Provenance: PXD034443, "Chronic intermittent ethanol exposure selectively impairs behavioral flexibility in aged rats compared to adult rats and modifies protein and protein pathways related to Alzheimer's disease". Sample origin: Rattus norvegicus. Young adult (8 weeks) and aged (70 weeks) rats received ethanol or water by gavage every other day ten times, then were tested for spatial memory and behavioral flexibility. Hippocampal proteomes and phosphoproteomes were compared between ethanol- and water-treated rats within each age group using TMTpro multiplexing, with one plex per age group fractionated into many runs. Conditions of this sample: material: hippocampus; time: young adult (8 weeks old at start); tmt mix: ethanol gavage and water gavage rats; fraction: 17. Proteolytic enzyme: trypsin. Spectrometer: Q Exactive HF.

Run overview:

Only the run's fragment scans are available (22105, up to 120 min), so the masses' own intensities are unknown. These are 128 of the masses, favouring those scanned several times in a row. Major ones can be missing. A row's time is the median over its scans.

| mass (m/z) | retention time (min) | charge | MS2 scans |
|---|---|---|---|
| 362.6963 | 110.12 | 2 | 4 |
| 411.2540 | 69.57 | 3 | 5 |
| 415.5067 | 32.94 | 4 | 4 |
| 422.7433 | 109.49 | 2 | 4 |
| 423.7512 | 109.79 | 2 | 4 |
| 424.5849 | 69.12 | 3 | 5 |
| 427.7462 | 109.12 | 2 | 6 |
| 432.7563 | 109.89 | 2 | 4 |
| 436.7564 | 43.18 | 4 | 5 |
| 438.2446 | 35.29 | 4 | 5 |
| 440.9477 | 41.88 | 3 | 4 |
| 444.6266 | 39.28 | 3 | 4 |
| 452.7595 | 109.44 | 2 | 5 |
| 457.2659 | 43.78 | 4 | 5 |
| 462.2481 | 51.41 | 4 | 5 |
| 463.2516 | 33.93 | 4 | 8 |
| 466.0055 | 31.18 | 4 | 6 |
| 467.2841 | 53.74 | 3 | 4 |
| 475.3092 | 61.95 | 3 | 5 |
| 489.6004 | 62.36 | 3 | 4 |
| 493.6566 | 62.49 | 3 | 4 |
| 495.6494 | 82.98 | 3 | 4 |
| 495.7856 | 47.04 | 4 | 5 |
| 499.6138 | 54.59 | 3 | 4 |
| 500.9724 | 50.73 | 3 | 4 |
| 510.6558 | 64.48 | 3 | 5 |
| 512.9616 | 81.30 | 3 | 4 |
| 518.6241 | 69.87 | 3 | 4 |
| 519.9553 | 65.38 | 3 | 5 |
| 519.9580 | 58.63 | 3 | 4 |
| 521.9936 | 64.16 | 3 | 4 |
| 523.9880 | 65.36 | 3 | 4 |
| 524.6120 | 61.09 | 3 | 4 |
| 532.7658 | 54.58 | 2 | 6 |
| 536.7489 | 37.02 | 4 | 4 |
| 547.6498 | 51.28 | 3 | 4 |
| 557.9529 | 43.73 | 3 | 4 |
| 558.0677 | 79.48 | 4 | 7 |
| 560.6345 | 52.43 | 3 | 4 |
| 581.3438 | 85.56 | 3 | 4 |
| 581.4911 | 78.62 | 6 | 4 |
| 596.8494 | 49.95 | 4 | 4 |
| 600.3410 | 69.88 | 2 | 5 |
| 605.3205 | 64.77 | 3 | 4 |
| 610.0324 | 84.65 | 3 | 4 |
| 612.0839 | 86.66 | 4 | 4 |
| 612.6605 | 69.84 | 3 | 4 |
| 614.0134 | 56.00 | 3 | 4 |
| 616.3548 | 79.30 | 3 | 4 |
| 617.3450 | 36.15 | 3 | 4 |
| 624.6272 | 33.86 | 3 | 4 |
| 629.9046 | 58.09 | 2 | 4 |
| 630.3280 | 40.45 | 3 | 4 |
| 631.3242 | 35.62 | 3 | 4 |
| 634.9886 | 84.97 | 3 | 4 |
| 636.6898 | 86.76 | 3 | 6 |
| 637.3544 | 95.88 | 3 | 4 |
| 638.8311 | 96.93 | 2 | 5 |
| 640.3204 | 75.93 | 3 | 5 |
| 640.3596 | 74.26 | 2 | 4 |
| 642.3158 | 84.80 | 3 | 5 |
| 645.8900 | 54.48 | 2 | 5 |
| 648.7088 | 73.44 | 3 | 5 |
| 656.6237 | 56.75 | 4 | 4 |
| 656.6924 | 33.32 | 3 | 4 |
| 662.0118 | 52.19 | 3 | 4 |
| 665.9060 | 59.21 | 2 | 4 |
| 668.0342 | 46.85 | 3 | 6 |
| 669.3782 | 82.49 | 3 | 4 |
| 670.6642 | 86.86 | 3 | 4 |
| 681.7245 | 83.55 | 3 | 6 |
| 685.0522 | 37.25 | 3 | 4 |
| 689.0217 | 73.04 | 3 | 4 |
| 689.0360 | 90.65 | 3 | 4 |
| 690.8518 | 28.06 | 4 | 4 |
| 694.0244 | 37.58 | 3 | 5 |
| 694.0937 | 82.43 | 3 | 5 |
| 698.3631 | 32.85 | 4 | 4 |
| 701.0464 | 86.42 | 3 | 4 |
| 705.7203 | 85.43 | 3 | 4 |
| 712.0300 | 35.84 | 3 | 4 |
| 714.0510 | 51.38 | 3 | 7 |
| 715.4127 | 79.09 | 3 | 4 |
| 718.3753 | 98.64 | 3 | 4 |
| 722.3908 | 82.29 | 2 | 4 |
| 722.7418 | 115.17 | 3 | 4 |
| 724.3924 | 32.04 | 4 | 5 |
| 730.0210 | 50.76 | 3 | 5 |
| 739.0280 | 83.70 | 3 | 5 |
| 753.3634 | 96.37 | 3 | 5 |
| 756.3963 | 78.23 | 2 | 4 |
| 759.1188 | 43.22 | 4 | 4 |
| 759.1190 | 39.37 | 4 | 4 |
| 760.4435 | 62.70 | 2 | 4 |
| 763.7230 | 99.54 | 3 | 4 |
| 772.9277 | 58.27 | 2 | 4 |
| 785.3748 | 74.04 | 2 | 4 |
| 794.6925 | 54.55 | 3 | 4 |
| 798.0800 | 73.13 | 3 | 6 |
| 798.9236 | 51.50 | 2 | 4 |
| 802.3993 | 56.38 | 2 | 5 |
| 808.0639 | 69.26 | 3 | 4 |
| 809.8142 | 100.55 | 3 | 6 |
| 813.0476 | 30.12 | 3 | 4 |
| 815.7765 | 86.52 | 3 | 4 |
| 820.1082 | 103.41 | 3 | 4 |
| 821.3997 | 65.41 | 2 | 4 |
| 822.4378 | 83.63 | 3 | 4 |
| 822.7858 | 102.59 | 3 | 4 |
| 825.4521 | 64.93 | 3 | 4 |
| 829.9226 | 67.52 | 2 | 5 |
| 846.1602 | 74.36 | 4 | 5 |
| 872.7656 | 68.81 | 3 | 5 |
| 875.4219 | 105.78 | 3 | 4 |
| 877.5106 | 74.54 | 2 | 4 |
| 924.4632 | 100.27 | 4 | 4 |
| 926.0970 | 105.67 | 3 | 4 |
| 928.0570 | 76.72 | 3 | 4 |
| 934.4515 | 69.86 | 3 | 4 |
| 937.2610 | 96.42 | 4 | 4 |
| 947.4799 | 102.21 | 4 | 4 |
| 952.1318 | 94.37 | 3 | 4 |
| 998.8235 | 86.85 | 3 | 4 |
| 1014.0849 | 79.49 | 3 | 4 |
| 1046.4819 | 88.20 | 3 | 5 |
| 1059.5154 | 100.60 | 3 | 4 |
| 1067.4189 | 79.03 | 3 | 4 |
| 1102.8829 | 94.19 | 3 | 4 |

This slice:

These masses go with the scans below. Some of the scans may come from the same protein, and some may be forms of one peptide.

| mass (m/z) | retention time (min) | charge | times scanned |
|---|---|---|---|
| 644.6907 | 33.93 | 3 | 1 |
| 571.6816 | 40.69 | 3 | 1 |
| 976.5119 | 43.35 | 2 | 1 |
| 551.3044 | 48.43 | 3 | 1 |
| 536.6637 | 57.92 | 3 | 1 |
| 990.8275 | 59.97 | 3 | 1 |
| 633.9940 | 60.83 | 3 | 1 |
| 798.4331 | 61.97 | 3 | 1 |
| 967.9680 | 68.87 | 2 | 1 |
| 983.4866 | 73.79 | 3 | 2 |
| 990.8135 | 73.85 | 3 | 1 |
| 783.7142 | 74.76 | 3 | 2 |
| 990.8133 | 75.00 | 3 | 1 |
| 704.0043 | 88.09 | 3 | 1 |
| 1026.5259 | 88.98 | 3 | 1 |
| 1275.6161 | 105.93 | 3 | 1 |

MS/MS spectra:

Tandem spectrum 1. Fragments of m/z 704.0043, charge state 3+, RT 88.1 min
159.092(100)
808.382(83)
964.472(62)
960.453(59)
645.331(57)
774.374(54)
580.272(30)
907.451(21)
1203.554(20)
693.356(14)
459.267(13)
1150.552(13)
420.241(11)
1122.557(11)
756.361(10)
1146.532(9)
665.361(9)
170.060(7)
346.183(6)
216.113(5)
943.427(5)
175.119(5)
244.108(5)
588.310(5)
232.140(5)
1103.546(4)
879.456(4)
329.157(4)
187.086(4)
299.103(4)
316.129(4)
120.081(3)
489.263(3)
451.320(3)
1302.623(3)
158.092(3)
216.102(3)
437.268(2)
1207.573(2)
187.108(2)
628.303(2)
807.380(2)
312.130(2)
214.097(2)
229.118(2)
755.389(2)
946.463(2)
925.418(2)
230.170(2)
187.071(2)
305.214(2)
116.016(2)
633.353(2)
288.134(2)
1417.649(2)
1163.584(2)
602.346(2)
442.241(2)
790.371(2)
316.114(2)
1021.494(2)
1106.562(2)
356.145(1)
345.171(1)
Sequence: (tmtpro)-DC(cam)IDVGWWEGELNGR (0.99)
Ion assignments: 158.092 = y1-NH3, 159.092 = W immonium, 175.119 = y1, 187.071 = internal-EG, 216.113 = internal-GW-CO, 229.118 = internal-ID, 232.140 = y2, 244.108 = internal-GW, 288.134 = internal-WE-CO, 305.214 = cleaved tag, 316.114 = internal-EGE, 316.129 = internal-WE, 329.157 = y3-NH3, 346.183 = y3, 420.241 = b1, 442.241 = y4-NH3, 459.267 = y4, 580.272 = b2, 588.310 = y5, 628.303 = y6-NH3, 645.331 = y6, 665.361 = a3, 693.356 = b3, 756.361 = y7-H2O, 774.374 = y7, 790.371 = b4-H2O, 808.382 = b4, 879.456 = a5, 907.451 = b5, 943.427 = y8-NH3, 946.463 = b6-H2O, 960.453 = y8, 964.472 = b6, 1122.557 = a7, 1146.532 = y9, 1150.552 = b7, 1203.554 = y10, 1302.623 = y11, 1417.649 = y12

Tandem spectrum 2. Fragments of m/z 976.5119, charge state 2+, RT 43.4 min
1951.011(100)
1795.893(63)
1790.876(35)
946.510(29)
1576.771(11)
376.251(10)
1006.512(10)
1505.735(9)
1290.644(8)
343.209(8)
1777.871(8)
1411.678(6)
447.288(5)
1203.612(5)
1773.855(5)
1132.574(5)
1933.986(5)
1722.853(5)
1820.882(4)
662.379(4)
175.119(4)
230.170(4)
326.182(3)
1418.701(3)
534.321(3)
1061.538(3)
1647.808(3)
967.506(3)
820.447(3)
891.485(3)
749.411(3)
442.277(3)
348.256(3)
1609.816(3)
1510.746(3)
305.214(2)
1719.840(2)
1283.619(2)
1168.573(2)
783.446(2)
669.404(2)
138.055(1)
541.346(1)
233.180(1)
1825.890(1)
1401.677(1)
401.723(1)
Sequence: (tmtpro)-AASQSAADYNQVVPAR (0.99)
Ion assignments: 175.119 = y1, 305.214 = cleaved tag, 326.182 = y3-NH3, 343.209 = y3, 348.256 = a1, 376.251 = b1, 442.277 = y4, 447.288 = b2, 534.321 = b3, 541.346 = y5, 662.379 = b4, 669.404 = y6, 749.411 = b5, 783.446 = y7, 820.447 = b6, 891.485 = b7, 946.510 = y8, 967.506 = prec-H2O^2, 1006.512 = b8, 1061.538 = y9, 1132.574 = y10, 1203.612 = y11, 1283.619 = b10, 1290.644 = y12, 1401.677 = y13-NH3, 1411.678 = b11, 1418.701 = y13, 1505.735 = y14, 1510.746 = b12, 1576.771 = y15, 1609.816 = b13

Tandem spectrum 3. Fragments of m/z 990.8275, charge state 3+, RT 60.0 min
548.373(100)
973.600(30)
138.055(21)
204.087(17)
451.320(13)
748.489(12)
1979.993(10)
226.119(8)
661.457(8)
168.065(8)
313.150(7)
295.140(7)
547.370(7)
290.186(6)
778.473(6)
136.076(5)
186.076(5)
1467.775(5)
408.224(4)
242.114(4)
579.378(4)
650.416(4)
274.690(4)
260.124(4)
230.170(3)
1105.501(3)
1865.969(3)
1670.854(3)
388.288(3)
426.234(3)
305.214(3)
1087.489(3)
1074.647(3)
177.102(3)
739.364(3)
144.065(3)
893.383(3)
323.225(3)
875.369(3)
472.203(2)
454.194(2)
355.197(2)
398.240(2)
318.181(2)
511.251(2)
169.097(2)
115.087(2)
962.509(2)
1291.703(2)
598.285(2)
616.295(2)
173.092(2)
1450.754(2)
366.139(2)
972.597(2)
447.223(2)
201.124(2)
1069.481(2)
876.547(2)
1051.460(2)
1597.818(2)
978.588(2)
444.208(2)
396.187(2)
Sequence: TASISSSPSEGTPAVGSYGC(cam)TPQSLPK(tmtpro) (0.90)
Ion assignments: 136.076 = Y immonium, 169.097 = internal-PA, 173.092 = b2, 201.124 = internal-SI, 226.119 = internal-PQ, 242.114 = b3-H2O, 260.124 = b3, 274.690 = y2^2, 295.140 = internal-PQS-H2O, 305.214 = cleaved tag, 313.150 = internal-PQS, 355.197 = b4-H2O, 426.234 = internal-PQSL, 451.320 = y1, 472.203 = internal-PSEGT, 548.373 = y2, 616.295 = b7-H2O, 661.457 = y3, 748.489 = y4, 876.547 = y5, 973.600 = y6, 1074.647 = y7, 1087.489 = b12-H2O, 1105.501 = b12, 1291.703 = y9, 1865.969 = y15

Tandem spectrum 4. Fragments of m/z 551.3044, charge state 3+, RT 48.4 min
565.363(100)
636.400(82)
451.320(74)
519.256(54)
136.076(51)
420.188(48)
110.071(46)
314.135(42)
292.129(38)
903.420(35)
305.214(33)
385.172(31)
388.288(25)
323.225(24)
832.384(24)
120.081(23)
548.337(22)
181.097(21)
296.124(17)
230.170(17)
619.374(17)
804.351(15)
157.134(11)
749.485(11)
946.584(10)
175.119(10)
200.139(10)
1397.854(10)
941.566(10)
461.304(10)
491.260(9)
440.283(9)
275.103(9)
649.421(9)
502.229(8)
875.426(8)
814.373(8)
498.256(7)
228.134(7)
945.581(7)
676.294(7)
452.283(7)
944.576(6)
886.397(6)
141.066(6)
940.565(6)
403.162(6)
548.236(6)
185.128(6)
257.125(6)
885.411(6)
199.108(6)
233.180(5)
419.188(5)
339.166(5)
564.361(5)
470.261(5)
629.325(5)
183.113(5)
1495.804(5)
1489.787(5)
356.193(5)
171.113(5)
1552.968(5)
Sequence: YQQVPTDALANK(tmtpro) (0.99)
Ion assignments: 136.076 = Y immonium, 157.134 = internal-AL-CO, 171.113 = internal-PT-CO, 181.097 = internal-PT-H2O, 185.128 = internal-AL, 199.108 = internal-PT, 200.139 = internal-QV-CO, 228.134 = internal-QV, 257.125 = internal-QQ, 275.103 = b2-NH3, 292.129 = b2, 296.124 = internal-PTD-H2O, 305.214 = cleaved tag, 314.135 = internal-PTD, 356.193 = internal-QQV, 385.172 = internal-PTDA, 403.162 = b3-NH3, 420.188 = b3, 451.320 = y1, 491.260 = a4, 498.256 = internal-PTDAL, 502.229 = b4-NH3, 519.256 = b4, 548.337 = y2-NH3, 565.363 = y2, 619.374 = y3-NH3, 636.400 = y3, 749.485 = y4, 814.373 = b7-H2O, 832.384 = b7, 875.426 = a8, 885.411 = b8-H2O, 886.397 = b8-NH3, 903.420 = b8

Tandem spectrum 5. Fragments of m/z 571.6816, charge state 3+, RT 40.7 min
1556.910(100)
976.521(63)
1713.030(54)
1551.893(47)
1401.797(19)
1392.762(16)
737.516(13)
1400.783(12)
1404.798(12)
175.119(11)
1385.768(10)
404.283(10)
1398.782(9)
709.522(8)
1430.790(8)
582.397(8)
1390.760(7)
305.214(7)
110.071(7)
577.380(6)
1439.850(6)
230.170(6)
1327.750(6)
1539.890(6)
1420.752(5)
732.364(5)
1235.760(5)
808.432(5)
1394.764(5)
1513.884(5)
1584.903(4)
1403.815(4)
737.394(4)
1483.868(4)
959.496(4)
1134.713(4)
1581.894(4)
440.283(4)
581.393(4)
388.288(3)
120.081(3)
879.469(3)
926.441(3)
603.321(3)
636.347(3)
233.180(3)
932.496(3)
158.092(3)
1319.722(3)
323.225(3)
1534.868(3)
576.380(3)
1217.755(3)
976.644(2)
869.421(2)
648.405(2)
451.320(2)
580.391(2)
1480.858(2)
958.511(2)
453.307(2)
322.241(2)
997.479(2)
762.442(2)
Sequence: (tmtpro)-K(tmtpro)PAATGTFGVR (0.99)
Ion assignments: 120.081 = F immonium, 158.092 = y1-NH3, 175.119 = y1, 305.214 = cleaved tag, 453.307 = b3^2, 636.347 = y6, 709.522 = a1, 737.394 = y7, 737.516 = b1, 808.432 = y8, 879.469 = y9, 958.511 = y10-H2O, 959.496 = y10-NH3, 976.521 = y10, 976.644 = b4, 1134.713 = b6, 1217.755 = b7-H2O, 1235.760 = b7, 1439.850 = b9, 1713.030 = prec

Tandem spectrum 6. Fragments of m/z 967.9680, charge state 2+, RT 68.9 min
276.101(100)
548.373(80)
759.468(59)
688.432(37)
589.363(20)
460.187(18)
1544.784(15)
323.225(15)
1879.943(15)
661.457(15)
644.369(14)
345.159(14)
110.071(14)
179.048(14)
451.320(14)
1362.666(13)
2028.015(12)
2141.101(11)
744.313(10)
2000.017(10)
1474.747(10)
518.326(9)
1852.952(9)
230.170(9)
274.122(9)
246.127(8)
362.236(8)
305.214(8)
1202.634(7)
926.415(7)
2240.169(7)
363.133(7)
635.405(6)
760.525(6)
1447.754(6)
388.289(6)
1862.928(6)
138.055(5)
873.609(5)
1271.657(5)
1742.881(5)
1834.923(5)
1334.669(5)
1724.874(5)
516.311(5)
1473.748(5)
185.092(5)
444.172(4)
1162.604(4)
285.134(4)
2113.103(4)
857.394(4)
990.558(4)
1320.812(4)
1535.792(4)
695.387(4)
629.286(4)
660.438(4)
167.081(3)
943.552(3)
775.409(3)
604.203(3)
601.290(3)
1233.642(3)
Sequence: (tmtpro)-GGVAVAPSSGDC(cam)IPSPC(cam) (0.99)
Ion assignments: 167.081 = internal-PS-H2O, 179.048 = y1, 185.092 = internal-PS, 246.127 = internal-C(cam)I-CO, 274.122 = internal-C(cam)I, 276.101 = y2, 305.214 = cleaved tag, 362.236 = b1, 363.133 = y3, 444.172 = internal-PSSGD, 460.187 = y4, 518.326 = b3, 589.363 = b4, 604.203 = internal-PSSGDC(cam), 660.438 = a5, 688.432 = b5, 759.468 = b6, 943.552 = b8, 1202.634 = b11, 1334.669 = a12, 1362.666 = b12

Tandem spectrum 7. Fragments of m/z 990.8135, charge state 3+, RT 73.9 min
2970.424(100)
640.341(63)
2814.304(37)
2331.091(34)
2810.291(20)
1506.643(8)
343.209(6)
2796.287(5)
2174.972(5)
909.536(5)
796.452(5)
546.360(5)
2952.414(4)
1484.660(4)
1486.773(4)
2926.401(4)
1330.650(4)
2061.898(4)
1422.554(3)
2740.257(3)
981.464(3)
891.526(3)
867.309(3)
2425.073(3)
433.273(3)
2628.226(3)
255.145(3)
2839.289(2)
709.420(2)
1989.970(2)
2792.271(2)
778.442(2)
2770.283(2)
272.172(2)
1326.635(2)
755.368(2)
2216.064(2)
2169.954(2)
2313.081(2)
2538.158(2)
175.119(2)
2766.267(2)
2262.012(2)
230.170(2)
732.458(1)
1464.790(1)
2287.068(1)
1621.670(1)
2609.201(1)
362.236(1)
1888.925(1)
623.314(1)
Sequence: (tmtpro)-GAIYSIPITEDGGGGSSTPEDPAEAPR with a sodium ion in place of a proton (+21.982 Da); the site is not settled (0.90)
Ion assignments: 175.119 = y1, 255.145 = y2-NH3, 272.172 = y2, 343.209 = y3, 362.236 = b1, 433.273 = b2, 546.360 = b3, 623.314 = y6-NH3, 640.341 = y6, 709.420 = b4, 755.368 = y7, 778.442 = b5-H2O, 796.452 = b5, 891.526 = b6-H2O, 909.536 = b6, 981.464 = y9, 1484.660 = y16, 1486.773 = b11, 1888.925 = b17, 1989.970 = b18, 2061.898 = y21, 2174.972 = y22, 2216.064 = b20, 2262.012 = y23, 2313.081 = b21-H2O, 2331.091 = b21, 2425.073 = y24, 2538.158 = y25, 2609.201 = y26, 2628.226 = b24, 2970.424 = prec

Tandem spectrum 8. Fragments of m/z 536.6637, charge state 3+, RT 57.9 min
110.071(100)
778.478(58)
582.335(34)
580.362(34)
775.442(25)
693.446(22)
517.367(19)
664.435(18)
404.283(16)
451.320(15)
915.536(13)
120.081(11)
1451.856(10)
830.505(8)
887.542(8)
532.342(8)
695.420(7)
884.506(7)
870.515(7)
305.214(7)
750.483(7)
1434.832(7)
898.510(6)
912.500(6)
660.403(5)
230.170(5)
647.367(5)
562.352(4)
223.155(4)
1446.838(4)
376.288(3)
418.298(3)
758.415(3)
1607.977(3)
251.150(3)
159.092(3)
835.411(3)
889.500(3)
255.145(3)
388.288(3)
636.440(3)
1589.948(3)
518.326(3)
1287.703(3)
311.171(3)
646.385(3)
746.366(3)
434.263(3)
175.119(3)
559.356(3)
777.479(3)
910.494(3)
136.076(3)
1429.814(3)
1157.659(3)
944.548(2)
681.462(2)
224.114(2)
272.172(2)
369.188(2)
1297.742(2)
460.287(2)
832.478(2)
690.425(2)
Sequence: (tmtpro)-VLFNHLEK(tmtpro) (0.99)
Ion assignments: 110.071 = H immonium, 120.081 = F immonium, 223.155 = internal-HL-CO, 251.150 = internal-HL, 305.214 = cleaved tag, 376.288 = a1, 404.283 = b1, 451.320 = y1, 517.367 = b2, 562.352 = y2-H2O, 580.362 = y2, 636.440 = a3, 664.435 = b3, 693.446 = y3, 750.483 = a4, 778.478 = b4, 830.505 = y4, 887.542 = a5, 898.510 = b5-NH3, 915.536 = b5, 944.548 = y5, 1157.659 = b7, 1607.977 = prec

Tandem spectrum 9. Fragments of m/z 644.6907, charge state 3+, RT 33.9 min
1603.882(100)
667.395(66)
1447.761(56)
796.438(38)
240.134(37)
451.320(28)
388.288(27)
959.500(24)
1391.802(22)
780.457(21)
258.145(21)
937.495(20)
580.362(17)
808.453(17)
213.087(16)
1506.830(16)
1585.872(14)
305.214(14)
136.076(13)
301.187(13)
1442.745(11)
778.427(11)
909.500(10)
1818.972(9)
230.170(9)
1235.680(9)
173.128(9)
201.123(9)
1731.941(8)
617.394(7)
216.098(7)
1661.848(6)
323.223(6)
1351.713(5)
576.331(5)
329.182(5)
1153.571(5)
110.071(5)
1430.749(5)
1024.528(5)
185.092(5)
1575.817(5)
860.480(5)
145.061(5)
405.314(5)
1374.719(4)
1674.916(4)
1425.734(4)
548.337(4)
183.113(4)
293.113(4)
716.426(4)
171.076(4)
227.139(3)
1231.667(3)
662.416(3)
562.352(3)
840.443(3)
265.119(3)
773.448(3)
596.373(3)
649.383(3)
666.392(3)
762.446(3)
Sequence: ISGAPDK(tmtpro)YESEK(tmtpro) (0.99)
Ion assignments: 136.076 = Y immonium, 145.061 = internal-SG, 173.128 = a2, 183.113 = b2-H2O, 185.092 = internal-PD-CO, 201.123 = b2, 213.087 = internal-PD, 216.098 = internal-SGA, 240.134 = b3-H2O, 258.145 = b3, 265.119 = internal-YE-CO, 293.113 = internal-YE, 301.187 = a4, 305.214 = cleaved tag, 329.182 = b4, 451.320 = y1, 548.337 = internal-DK(tmtpro), 562.352 = y2-H2O, 580.362 = y2, 596.373 = internal-K(tmtpro)Y, 649.383 = y3-H2O, 667.395 = y3, 716.426 = internal-APDK(tmtpro), 778.427 = y4-H2O, 796.438 = y4, 808.453 = internal-PDK(tmtpro)Y, 840.443 = internal-DK(tmtpro)YE, 937.495 = internal-PDK(tmtpro)YE, 959.500 = y5, 1024.528 = internal-PDK(tmtpro)YES, 1391.802 = y6, 1506.830 = y7, 1585.872 = y8-H2O, 1603.882 = y8, 1674.916 = y9, 1731.941 = y10, 1818.972 = y11

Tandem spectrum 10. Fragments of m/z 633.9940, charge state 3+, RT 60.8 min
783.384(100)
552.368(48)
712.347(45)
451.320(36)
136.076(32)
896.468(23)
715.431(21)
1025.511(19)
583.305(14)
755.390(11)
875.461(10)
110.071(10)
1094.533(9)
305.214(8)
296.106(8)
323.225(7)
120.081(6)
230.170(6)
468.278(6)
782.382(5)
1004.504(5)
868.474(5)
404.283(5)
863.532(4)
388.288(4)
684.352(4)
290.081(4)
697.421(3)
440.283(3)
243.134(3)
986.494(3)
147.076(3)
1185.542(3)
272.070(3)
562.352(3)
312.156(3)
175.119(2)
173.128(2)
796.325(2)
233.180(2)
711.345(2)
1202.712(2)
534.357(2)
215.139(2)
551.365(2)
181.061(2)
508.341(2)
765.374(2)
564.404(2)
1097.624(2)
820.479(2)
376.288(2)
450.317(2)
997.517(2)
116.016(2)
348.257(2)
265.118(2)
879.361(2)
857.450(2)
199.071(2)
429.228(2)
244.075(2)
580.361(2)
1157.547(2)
Sequence: (tmtpro)-YDEAIEC(cam)YTK(tmtpro) (0.99)
Ion assignments: 136.076 = Y immonium, 215.139 = internal-IE-CO, 243.134 = internal-IE, 265.118 = internal-YT, 272.070 = internal-EC(cam)-H2O, 290.081 = internal-EC(cam), 305.214 = cleaved tag, 429.228 = y4-H2O^2, 440.283 = a1, 451.320 = y1, 468.278 = b1, 534.357 = y2-H2O, 552.368 = y2, 583.305 = b2, 684.352 = a3, 697.421 = y3-H2O, 712.347 = b3, 715.431 = y3, 755.390 = a4, 765.374 = b4-H2O, 783.384 = b4, 857.450 = y4-H2O, 868.474 = a5, 875.461 = y4, 896.468 = b5, 986.494 = y5-H2O, 997.517 = a6, 1004.504 = y5, 1025.511 = b6, 1157.547 = a7, 1185.542 = b7

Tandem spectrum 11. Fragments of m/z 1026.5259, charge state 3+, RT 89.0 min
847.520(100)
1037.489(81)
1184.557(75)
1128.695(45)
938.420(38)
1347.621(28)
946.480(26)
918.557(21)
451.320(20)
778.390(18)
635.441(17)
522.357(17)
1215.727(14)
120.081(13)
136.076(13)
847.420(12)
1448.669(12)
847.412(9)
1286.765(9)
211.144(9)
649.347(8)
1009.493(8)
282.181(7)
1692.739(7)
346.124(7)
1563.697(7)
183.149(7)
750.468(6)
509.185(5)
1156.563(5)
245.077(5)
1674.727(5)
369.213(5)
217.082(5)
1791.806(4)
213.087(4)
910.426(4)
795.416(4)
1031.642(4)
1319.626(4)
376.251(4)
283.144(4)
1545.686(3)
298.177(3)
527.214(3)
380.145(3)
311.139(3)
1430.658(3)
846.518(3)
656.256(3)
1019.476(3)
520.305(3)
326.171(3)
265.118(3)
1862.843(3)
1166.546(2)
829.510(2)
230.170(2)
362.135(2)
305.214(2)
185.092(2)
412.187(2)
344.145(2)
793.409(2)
Sequence: (tmtpro)-AGSEEC(cam)VFYTDEVASPLAPDLAK(tmtpro) (0.99)
Ion assignments: 120.081 = F immonium, 136.076 = Y immonium, 183.149 = internal-PL-CO, 185.092 = internal-SP, 211.144 = internal-PL, 213.087 = internal-PD, 217.082 = internal-SE, 245.077 = internal-DE, 265.118 = internal-YT, 282.181 = internal-PLA, 283.144 = internal-FY-CO, 298.177 = internal-SPL, 305.214 = cleaved tag, 311.139 = internal-FY, 326.171 = internal-PDL, 344.145 = internal-DEV, 346.124 = internal-SEE, 362.135 = internal-YTD-H2O, 369.213 = internal-ASPL, 376.251 = b1, 380.145 = internal-YTD, 412.187 = internal-FYT, 451.320 = y1, 509.185 = internal-YTDE, 520.305 = b3, 522.357 = y2, 527.214 = internal-FYTD, 635.441 = y3, 649.347 = b4, 750.468 = y4, 778.390 = b5, 829.510 = y5-H2O, 847.520 = y5, 910.426 = a6, 918.557 = y6, 938.420 = b6, 1009.493 = a7, 1019.476 = b7-H2O, 1031.642 = y7, 1037.489 = b7, 1128.695 = y8, 1156.563 = a8, 1166.546 = b8-H2O, 1184.557 = b8, 1215.727 = y9, 1286.765 = y10, 1319.626 = a9, 1347.621 = b9, 1430.658 = b10-H2O, 1448.669 = b10, 1545.686 = b11-H2O, 1563.697 = b11, 1674.727 = b12-H2O, 1692.739 = b12, 1791.806 = b13, 1862.843 = b14

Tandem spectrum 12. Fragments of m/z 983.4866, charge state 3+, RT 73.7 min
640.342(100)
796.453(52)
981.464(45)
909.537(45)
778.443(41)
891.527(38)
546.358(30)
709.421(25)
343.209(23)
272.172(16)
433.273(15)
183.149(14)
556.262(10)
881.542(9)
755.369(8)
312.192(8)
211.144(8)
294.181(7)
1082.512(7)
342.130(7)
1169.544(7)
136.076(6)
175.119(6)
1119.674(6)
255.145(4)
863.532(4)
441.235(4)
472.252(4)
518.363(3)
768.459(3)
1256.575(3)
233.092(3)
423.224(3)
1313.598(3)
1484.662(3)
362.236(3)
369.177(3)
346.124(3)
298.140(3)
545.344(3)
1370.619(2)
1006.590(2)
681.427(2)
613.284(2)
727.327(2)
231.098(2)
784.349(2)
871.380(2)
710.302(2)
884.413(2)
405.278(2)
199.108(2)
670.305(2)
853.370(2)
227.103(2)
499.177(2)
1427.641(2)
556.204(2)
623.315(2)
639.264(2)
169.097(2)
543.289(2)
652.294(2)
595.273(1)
Relative to scan 7, the neutral mass is about 21.98 Da lighter. The peaks in common include that scan's b6, y1, y2, y3, y6, y7, y9 and y16.
Sequence: (tmtpro)-GAIYSIPITEDGGGGSSTPEDPAEAPR (0.99)
Ion assignments: 136.076 = Y immonium, 169.097 = internal-PA, 175.119 = y1, 183.149 = internal-IP-CO, 199.108 = internal-TP, 211.144 = internal-IP, 227.103 = internal-PE, 231.098 = internal-TE, 255.145 = y2-NH3, 272.172 = y2, 294.181 = internal-PIT-H2O, 298.140 = internal-PAE, 312.192 = internal-PIT, 342.130 = internal-PED, 343.209 = y3, 346.124 = internal-TED, 362.236 = b1, 369.177 = internal-PAEA, 405.278 = a2, 433.273 = b2, 441.235 = internal-PITE, 472.252 = y4, 518.363 = a3, 543.289 = y5, 546.358 = b3, 556.262 = internal-PITED, 613.284 = internal-PITEDG, 623.315 = y6-NH3, 639.264 = internal-PEDPAE, 640.342 = y6, 681.427 = a4, 709.421 = b4, 755.369 = y7, 768.459 = a5, 778.443 = b5-H2O, 796.453 = b5, 881.542 = a6, 884.413 = y8, 891.527 = b6-H2O, 909.537 = b6, 981.464 = y9, 1006.590 = b7, 1082.512 = y10, 1119.674 = b8, 1169.544 = y11, 1256.575 = y12, 1313.598 = y13, 1370.619 = y14, 1427.641 = y15, 1484.662 = y16

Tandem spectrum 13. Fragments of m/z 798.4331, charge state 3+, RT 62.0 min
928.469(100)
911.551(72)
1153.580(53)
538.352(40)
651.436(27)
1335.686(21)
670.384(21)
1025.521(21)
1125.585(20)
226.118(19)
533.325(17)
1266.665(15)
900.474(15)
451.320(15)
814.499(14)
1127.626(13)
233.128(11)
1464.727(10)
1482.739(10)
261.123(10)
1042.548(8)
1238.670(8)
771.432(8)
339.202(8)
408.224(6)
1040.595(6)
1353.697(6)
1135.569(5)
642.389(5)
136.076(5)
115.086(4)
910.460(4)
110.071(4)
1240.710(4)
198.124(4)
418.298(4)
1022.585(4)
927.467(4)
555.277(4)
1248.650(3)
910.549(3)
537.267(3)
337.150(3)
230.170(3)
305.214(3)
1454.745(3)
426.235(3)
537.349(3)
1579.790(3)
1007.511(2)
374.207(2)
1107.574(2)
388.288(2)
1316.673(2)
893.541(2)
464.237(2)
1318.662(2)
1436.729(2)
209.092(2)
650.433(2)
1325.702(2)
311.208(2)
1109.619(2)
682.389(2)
Sequence: (tmtpro)-LDHEEPQLSEPYLSK(tmtpro) (0.99)
Ion assignments: 110.071 = H immonium, 136.076 = Y immonium, 198.124 = internal-PQ-CO, 226.118 = internal-PQ, 233.128 = internal-PY-CO, 261.123 = internal-PY, 305.214 = cleaved tag, 339.202 = internal-PQL, 374.207 = internal-PYL, 418.298 = b1, 426.235 = internal-PQLS, 451.320 = y1, 533.325 = b2, 538.352 = y2, 555.277 = internal-PQLSE, 642.389 = a3, 651.436 = y3, 670.384 = b3, 814.499 = y4, 893.541 = y5-H2O, 900.474 = a5, 910.460 = b5-H2O, 911.551 = y5, 928.469 = b5, 1007.511 = b6-H2O, 1022.585 = y6-H2O, 1025.521 = b6, 1040.595 = y6, 1109.619 = y7-H2O, 1125.585 = a7, 1127.626 = y7, 1135.569 = b7-H2O, 1153.580 = b7, 1238.670 = a8, 1240.710 = y8, 1248.650 = b8-H2O, 1266.665 = b8, 1325.702 = a9, 1335.686 = b9-H2O, 1353.697 = b9, 1454.745 = a10, 1464.727 = b10-H2O, 1482.739 = b10, 1579.790 = b11

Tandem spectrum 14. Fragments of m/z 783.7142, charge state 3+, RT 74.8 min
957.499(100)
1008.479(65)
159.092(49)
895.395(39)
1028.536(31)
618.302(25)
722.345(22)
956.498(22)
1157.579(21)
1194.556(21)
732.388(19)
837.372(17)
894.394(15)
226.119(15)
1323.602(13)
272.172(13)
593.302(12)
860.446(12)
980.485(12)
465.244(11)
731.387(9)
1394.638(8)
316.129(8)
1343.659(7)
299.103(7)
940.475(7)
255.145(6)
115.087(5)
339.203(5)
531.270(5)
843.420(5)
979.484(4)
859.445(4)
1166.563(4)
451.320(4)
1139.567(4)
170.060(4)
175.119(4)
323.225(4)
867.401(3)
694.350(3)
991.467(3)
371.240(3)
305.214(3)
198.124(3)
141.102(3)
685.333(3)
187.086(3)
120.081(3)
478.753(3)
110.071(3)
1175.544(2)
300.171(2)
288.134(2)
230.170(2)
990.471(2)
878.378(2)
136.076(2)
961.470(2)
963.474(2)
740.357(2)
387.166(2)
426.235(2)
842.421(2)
Sequence: (tmtpro)-C(cam)QEN(deam)GLWEAPQISC(cam)VPR (0.99)
Ion assignments: 159.092 = W immonium, 175.119 = y1, 255.145 = y2-NH3, 272.172 = y2, 305.214 = cleaved tag, 339.203 = internal-PQI, 371.240 = y3, 387.166 = internal-WEA, 426.235 = internal-PQIS, 465.244 = b1, 478.753 = y8^2, 531.270 = y4, 593.302 = b2, 618.302 = y5, 685.333 = internal-PQISC(cam)V, 694.350 = a3, 722.345 = b3, 731.387 = y6, 837.372 = b4, 842.421 = y7-NH3, 859.445 = y7, 894.394 = b5, 956.498 = y8, 1175.544 = b7-H2O

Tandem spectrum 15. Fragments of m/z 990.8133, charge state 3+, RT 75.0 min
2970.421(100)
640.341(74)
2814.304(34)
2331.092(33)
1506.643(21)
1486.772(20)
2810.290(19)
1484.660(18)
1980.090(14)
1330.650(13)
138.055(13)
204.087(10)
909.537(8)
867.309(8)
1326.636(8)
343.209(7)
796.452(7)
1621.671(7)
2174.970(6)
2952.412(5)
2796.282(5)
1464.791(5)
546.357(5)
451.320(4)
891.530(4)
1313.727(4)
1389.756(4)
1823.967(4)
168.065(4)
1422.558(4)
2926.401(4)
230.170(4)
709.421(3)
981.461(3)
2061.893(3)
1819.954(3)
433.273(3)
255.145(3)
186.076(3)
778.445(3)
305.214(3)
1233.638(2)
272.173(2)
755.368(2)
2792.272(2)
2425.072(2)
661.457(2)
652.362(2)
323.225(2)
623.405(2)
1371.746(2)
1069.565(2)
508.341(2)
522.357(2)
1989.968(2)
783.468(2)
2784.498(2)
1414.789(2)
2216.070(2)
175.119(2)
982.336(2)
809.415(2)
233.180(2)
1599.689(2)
The same precursor as scan 7. A modification may sit on another residue here, which would move the fragments between the two sites. The peaks in common include that scan's y3, y6, y7, y9, y16, y21, y22 and y24.
Sequence: (tmtpro)-GAIYSIPITEDGGGGSSTPEDPAEAPR plus a sodium ion in place of a proton (+21.982 Da), site not determined (0.90)
Ion assignments: 175.119 = y1, 255.145 = y2-NH3, 272.173 = y2, 305.214 = cleaved tag, 343.209 = y3, 433.273 = b2, 546.357 = b3, 640.341 = y6, 709.421 = b4, 755.368 = y7, 778.445 = b5-H2O, 796.452 = b5, 891.530 = b6-H2O, 909.537 = b6, 981.461 = y9, 1484.660 = y16, 1486.772 = b11, 1621.671 = y17, 1989.968 = b18, 2061.893 = y21, 2174.970 = y22, 2216.070 = b20, 2331.092 = b21, 2425.072 = y24, 2970.421 = prec

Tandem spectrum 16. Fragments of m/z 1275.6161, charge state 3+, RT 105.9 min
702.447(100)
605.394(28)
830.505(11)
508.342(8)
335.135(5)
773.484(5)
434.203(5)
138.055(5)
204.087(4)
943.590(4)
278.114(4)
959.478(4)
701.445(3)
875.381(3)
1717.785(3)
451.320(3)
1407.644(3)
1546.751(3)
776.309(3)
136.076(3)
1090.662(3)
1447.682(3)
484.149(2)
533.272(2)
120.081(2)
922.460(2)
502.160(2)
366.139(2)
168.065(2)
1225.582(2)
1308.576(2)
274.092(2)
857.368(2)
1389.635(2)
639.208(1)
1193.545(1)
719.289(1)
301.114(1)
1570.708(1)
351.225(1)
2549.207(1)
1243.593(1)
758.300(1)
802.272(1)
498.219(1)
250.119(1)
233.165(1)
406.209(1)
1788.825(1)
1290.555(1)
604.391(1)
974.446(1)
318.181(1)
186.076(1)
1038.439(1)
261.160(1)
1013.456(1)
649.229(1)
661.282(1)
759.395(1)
Sequence: NYGVVGPDDLYDVYC(cam)YAEDLNGELFLGAPPGK(tmtpro) (0.99)
Ion assignments: 120.081 = F immonium, 136.076 = Y immonium, 233.165 = internal-LF-CO, 250.119 = a2, 261.160 = internal-LF, 278.114 = b2, 301.114 = internal-NGE, 318.181 = internal-FLG, 335.135 = b3, 406.209 = a4, 434.203 = b4, 451.320 = y1, 508.342 = y2, 533.272 = b5, 605.394 = y3, 702.447 = y4, 719.289 = internal-PDDLYD, 773.484 = y5, 830.505 = y6, 943.590 = y7, 1013.456 = b10-NH3, 1090.662 = y8, 1193.545 = b11, 1290.555 = b12-H2O, 1308.576 = b12, 1389.635 = b13-H2O, 1407.644 = b13, 1570.708 = b14

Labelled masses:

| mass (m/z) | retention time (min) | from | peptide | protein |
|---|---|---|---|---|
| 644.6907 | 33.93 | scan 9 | ISGAPDK(tmtpro)YESEK(tmtpro) | Mag |
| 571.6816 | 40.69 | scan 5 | (tmtpro)-K(tmtpro)PAATGTFGVR | Arhgap21 |
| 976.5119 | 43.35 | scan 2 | (tmtpro)-AASQSAADYNQVVPAR | Arhgap21 |
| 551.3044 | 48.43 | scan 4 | YQQVPTDALANK(tmtpro) | Larp1 |
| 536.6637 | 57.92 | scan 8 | (tmtpro)-VLFNHLEK(tmtpro) | Rpap3 |
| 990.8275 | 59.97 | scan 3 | TASISSSPSEGTPAVGSYGC(cam)TPQSLPK(tmtpro) | Larp1 |
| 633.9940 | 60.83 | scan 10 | (tmtpro)-YDEAIEC(cam)YTK(tmtpro) | Rpap3 |
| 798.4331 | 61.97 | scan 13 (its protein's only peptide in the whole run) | (tmtpro)-LDHEEPQLSEPYLSK(tmtpro) | Gdap1l1 (rests on one peptide) |
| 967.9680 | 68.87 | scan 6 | (tmtpro)-GGVAVAPSSGDC(cam)IPSPC(cam) | Bcan |
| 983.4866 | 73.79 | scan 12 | (tmtpro)-GAIYSIPITEDGGGGSSTPEDPAEAPR | Bcan |
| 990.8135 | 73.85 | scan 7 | (tmtpro)-GAIYSIPITEDGGGGSSTPEDPAEAPR plus a sodium ion in place of a proton (+21.982 Da), site not determined | Bcan |
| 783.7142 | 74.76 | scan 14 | (tmtpro)-C(cam)QEN(deam)GLWEAPQISC(cam)VPR | Bcan |
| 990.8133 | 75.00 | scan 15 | (tmtpro)-GAIYSIPITEDGGGGSSTPEDPAEAPR with a sodium ion in place of a proton (+21.982 Da) (unlocalised) | Bcan |
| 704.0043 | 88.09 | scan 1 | (tmtpro)-DC(cam)IDVGWWEGELNGR | Sh3kbp1 |
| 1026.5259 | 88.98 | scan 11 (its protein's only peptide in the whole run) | (tmtpro)-AGSEEC(cam)VFYTDEVASPLAPDLAK(tmtpro) | Mtss2 (rests on one peptide) |
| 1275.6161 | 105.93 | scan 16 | NYGVVGPDDLYDVYC(cam)YAEDLNGELFLGAPPGK(tmtpro) | Bcan |

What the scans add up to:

- Scans 2 and 5: 2 peptides of Rho GTPase-activating protein 21 (Arhgap21, A0A8I6GDA1). These scans cover residues 420-435 and 1170-1180 of its 1981 residues.
- Scans 3 and 4: 2 peptides of La ribonucleoprotein 1, translational regulator (Larp1, A0A8I6GJC3). These scans cover residues 851-862 and 954-980 of its 1204 residues.
- Scans 6, 7, 12, 14, 15 and 16: 4 peptides of Brevican core protein (Bcan, P55068). These scans cover residues 235-266, 398-424, 615-631 and 834-850 of its 883 residues.
- Scans 8 and 10: 2 peptides of RNA polymerase II-associated protein 3 (Rpap3, Q68FQ7). These scans cover residues 149-158 and 634-641 of its 659 residues.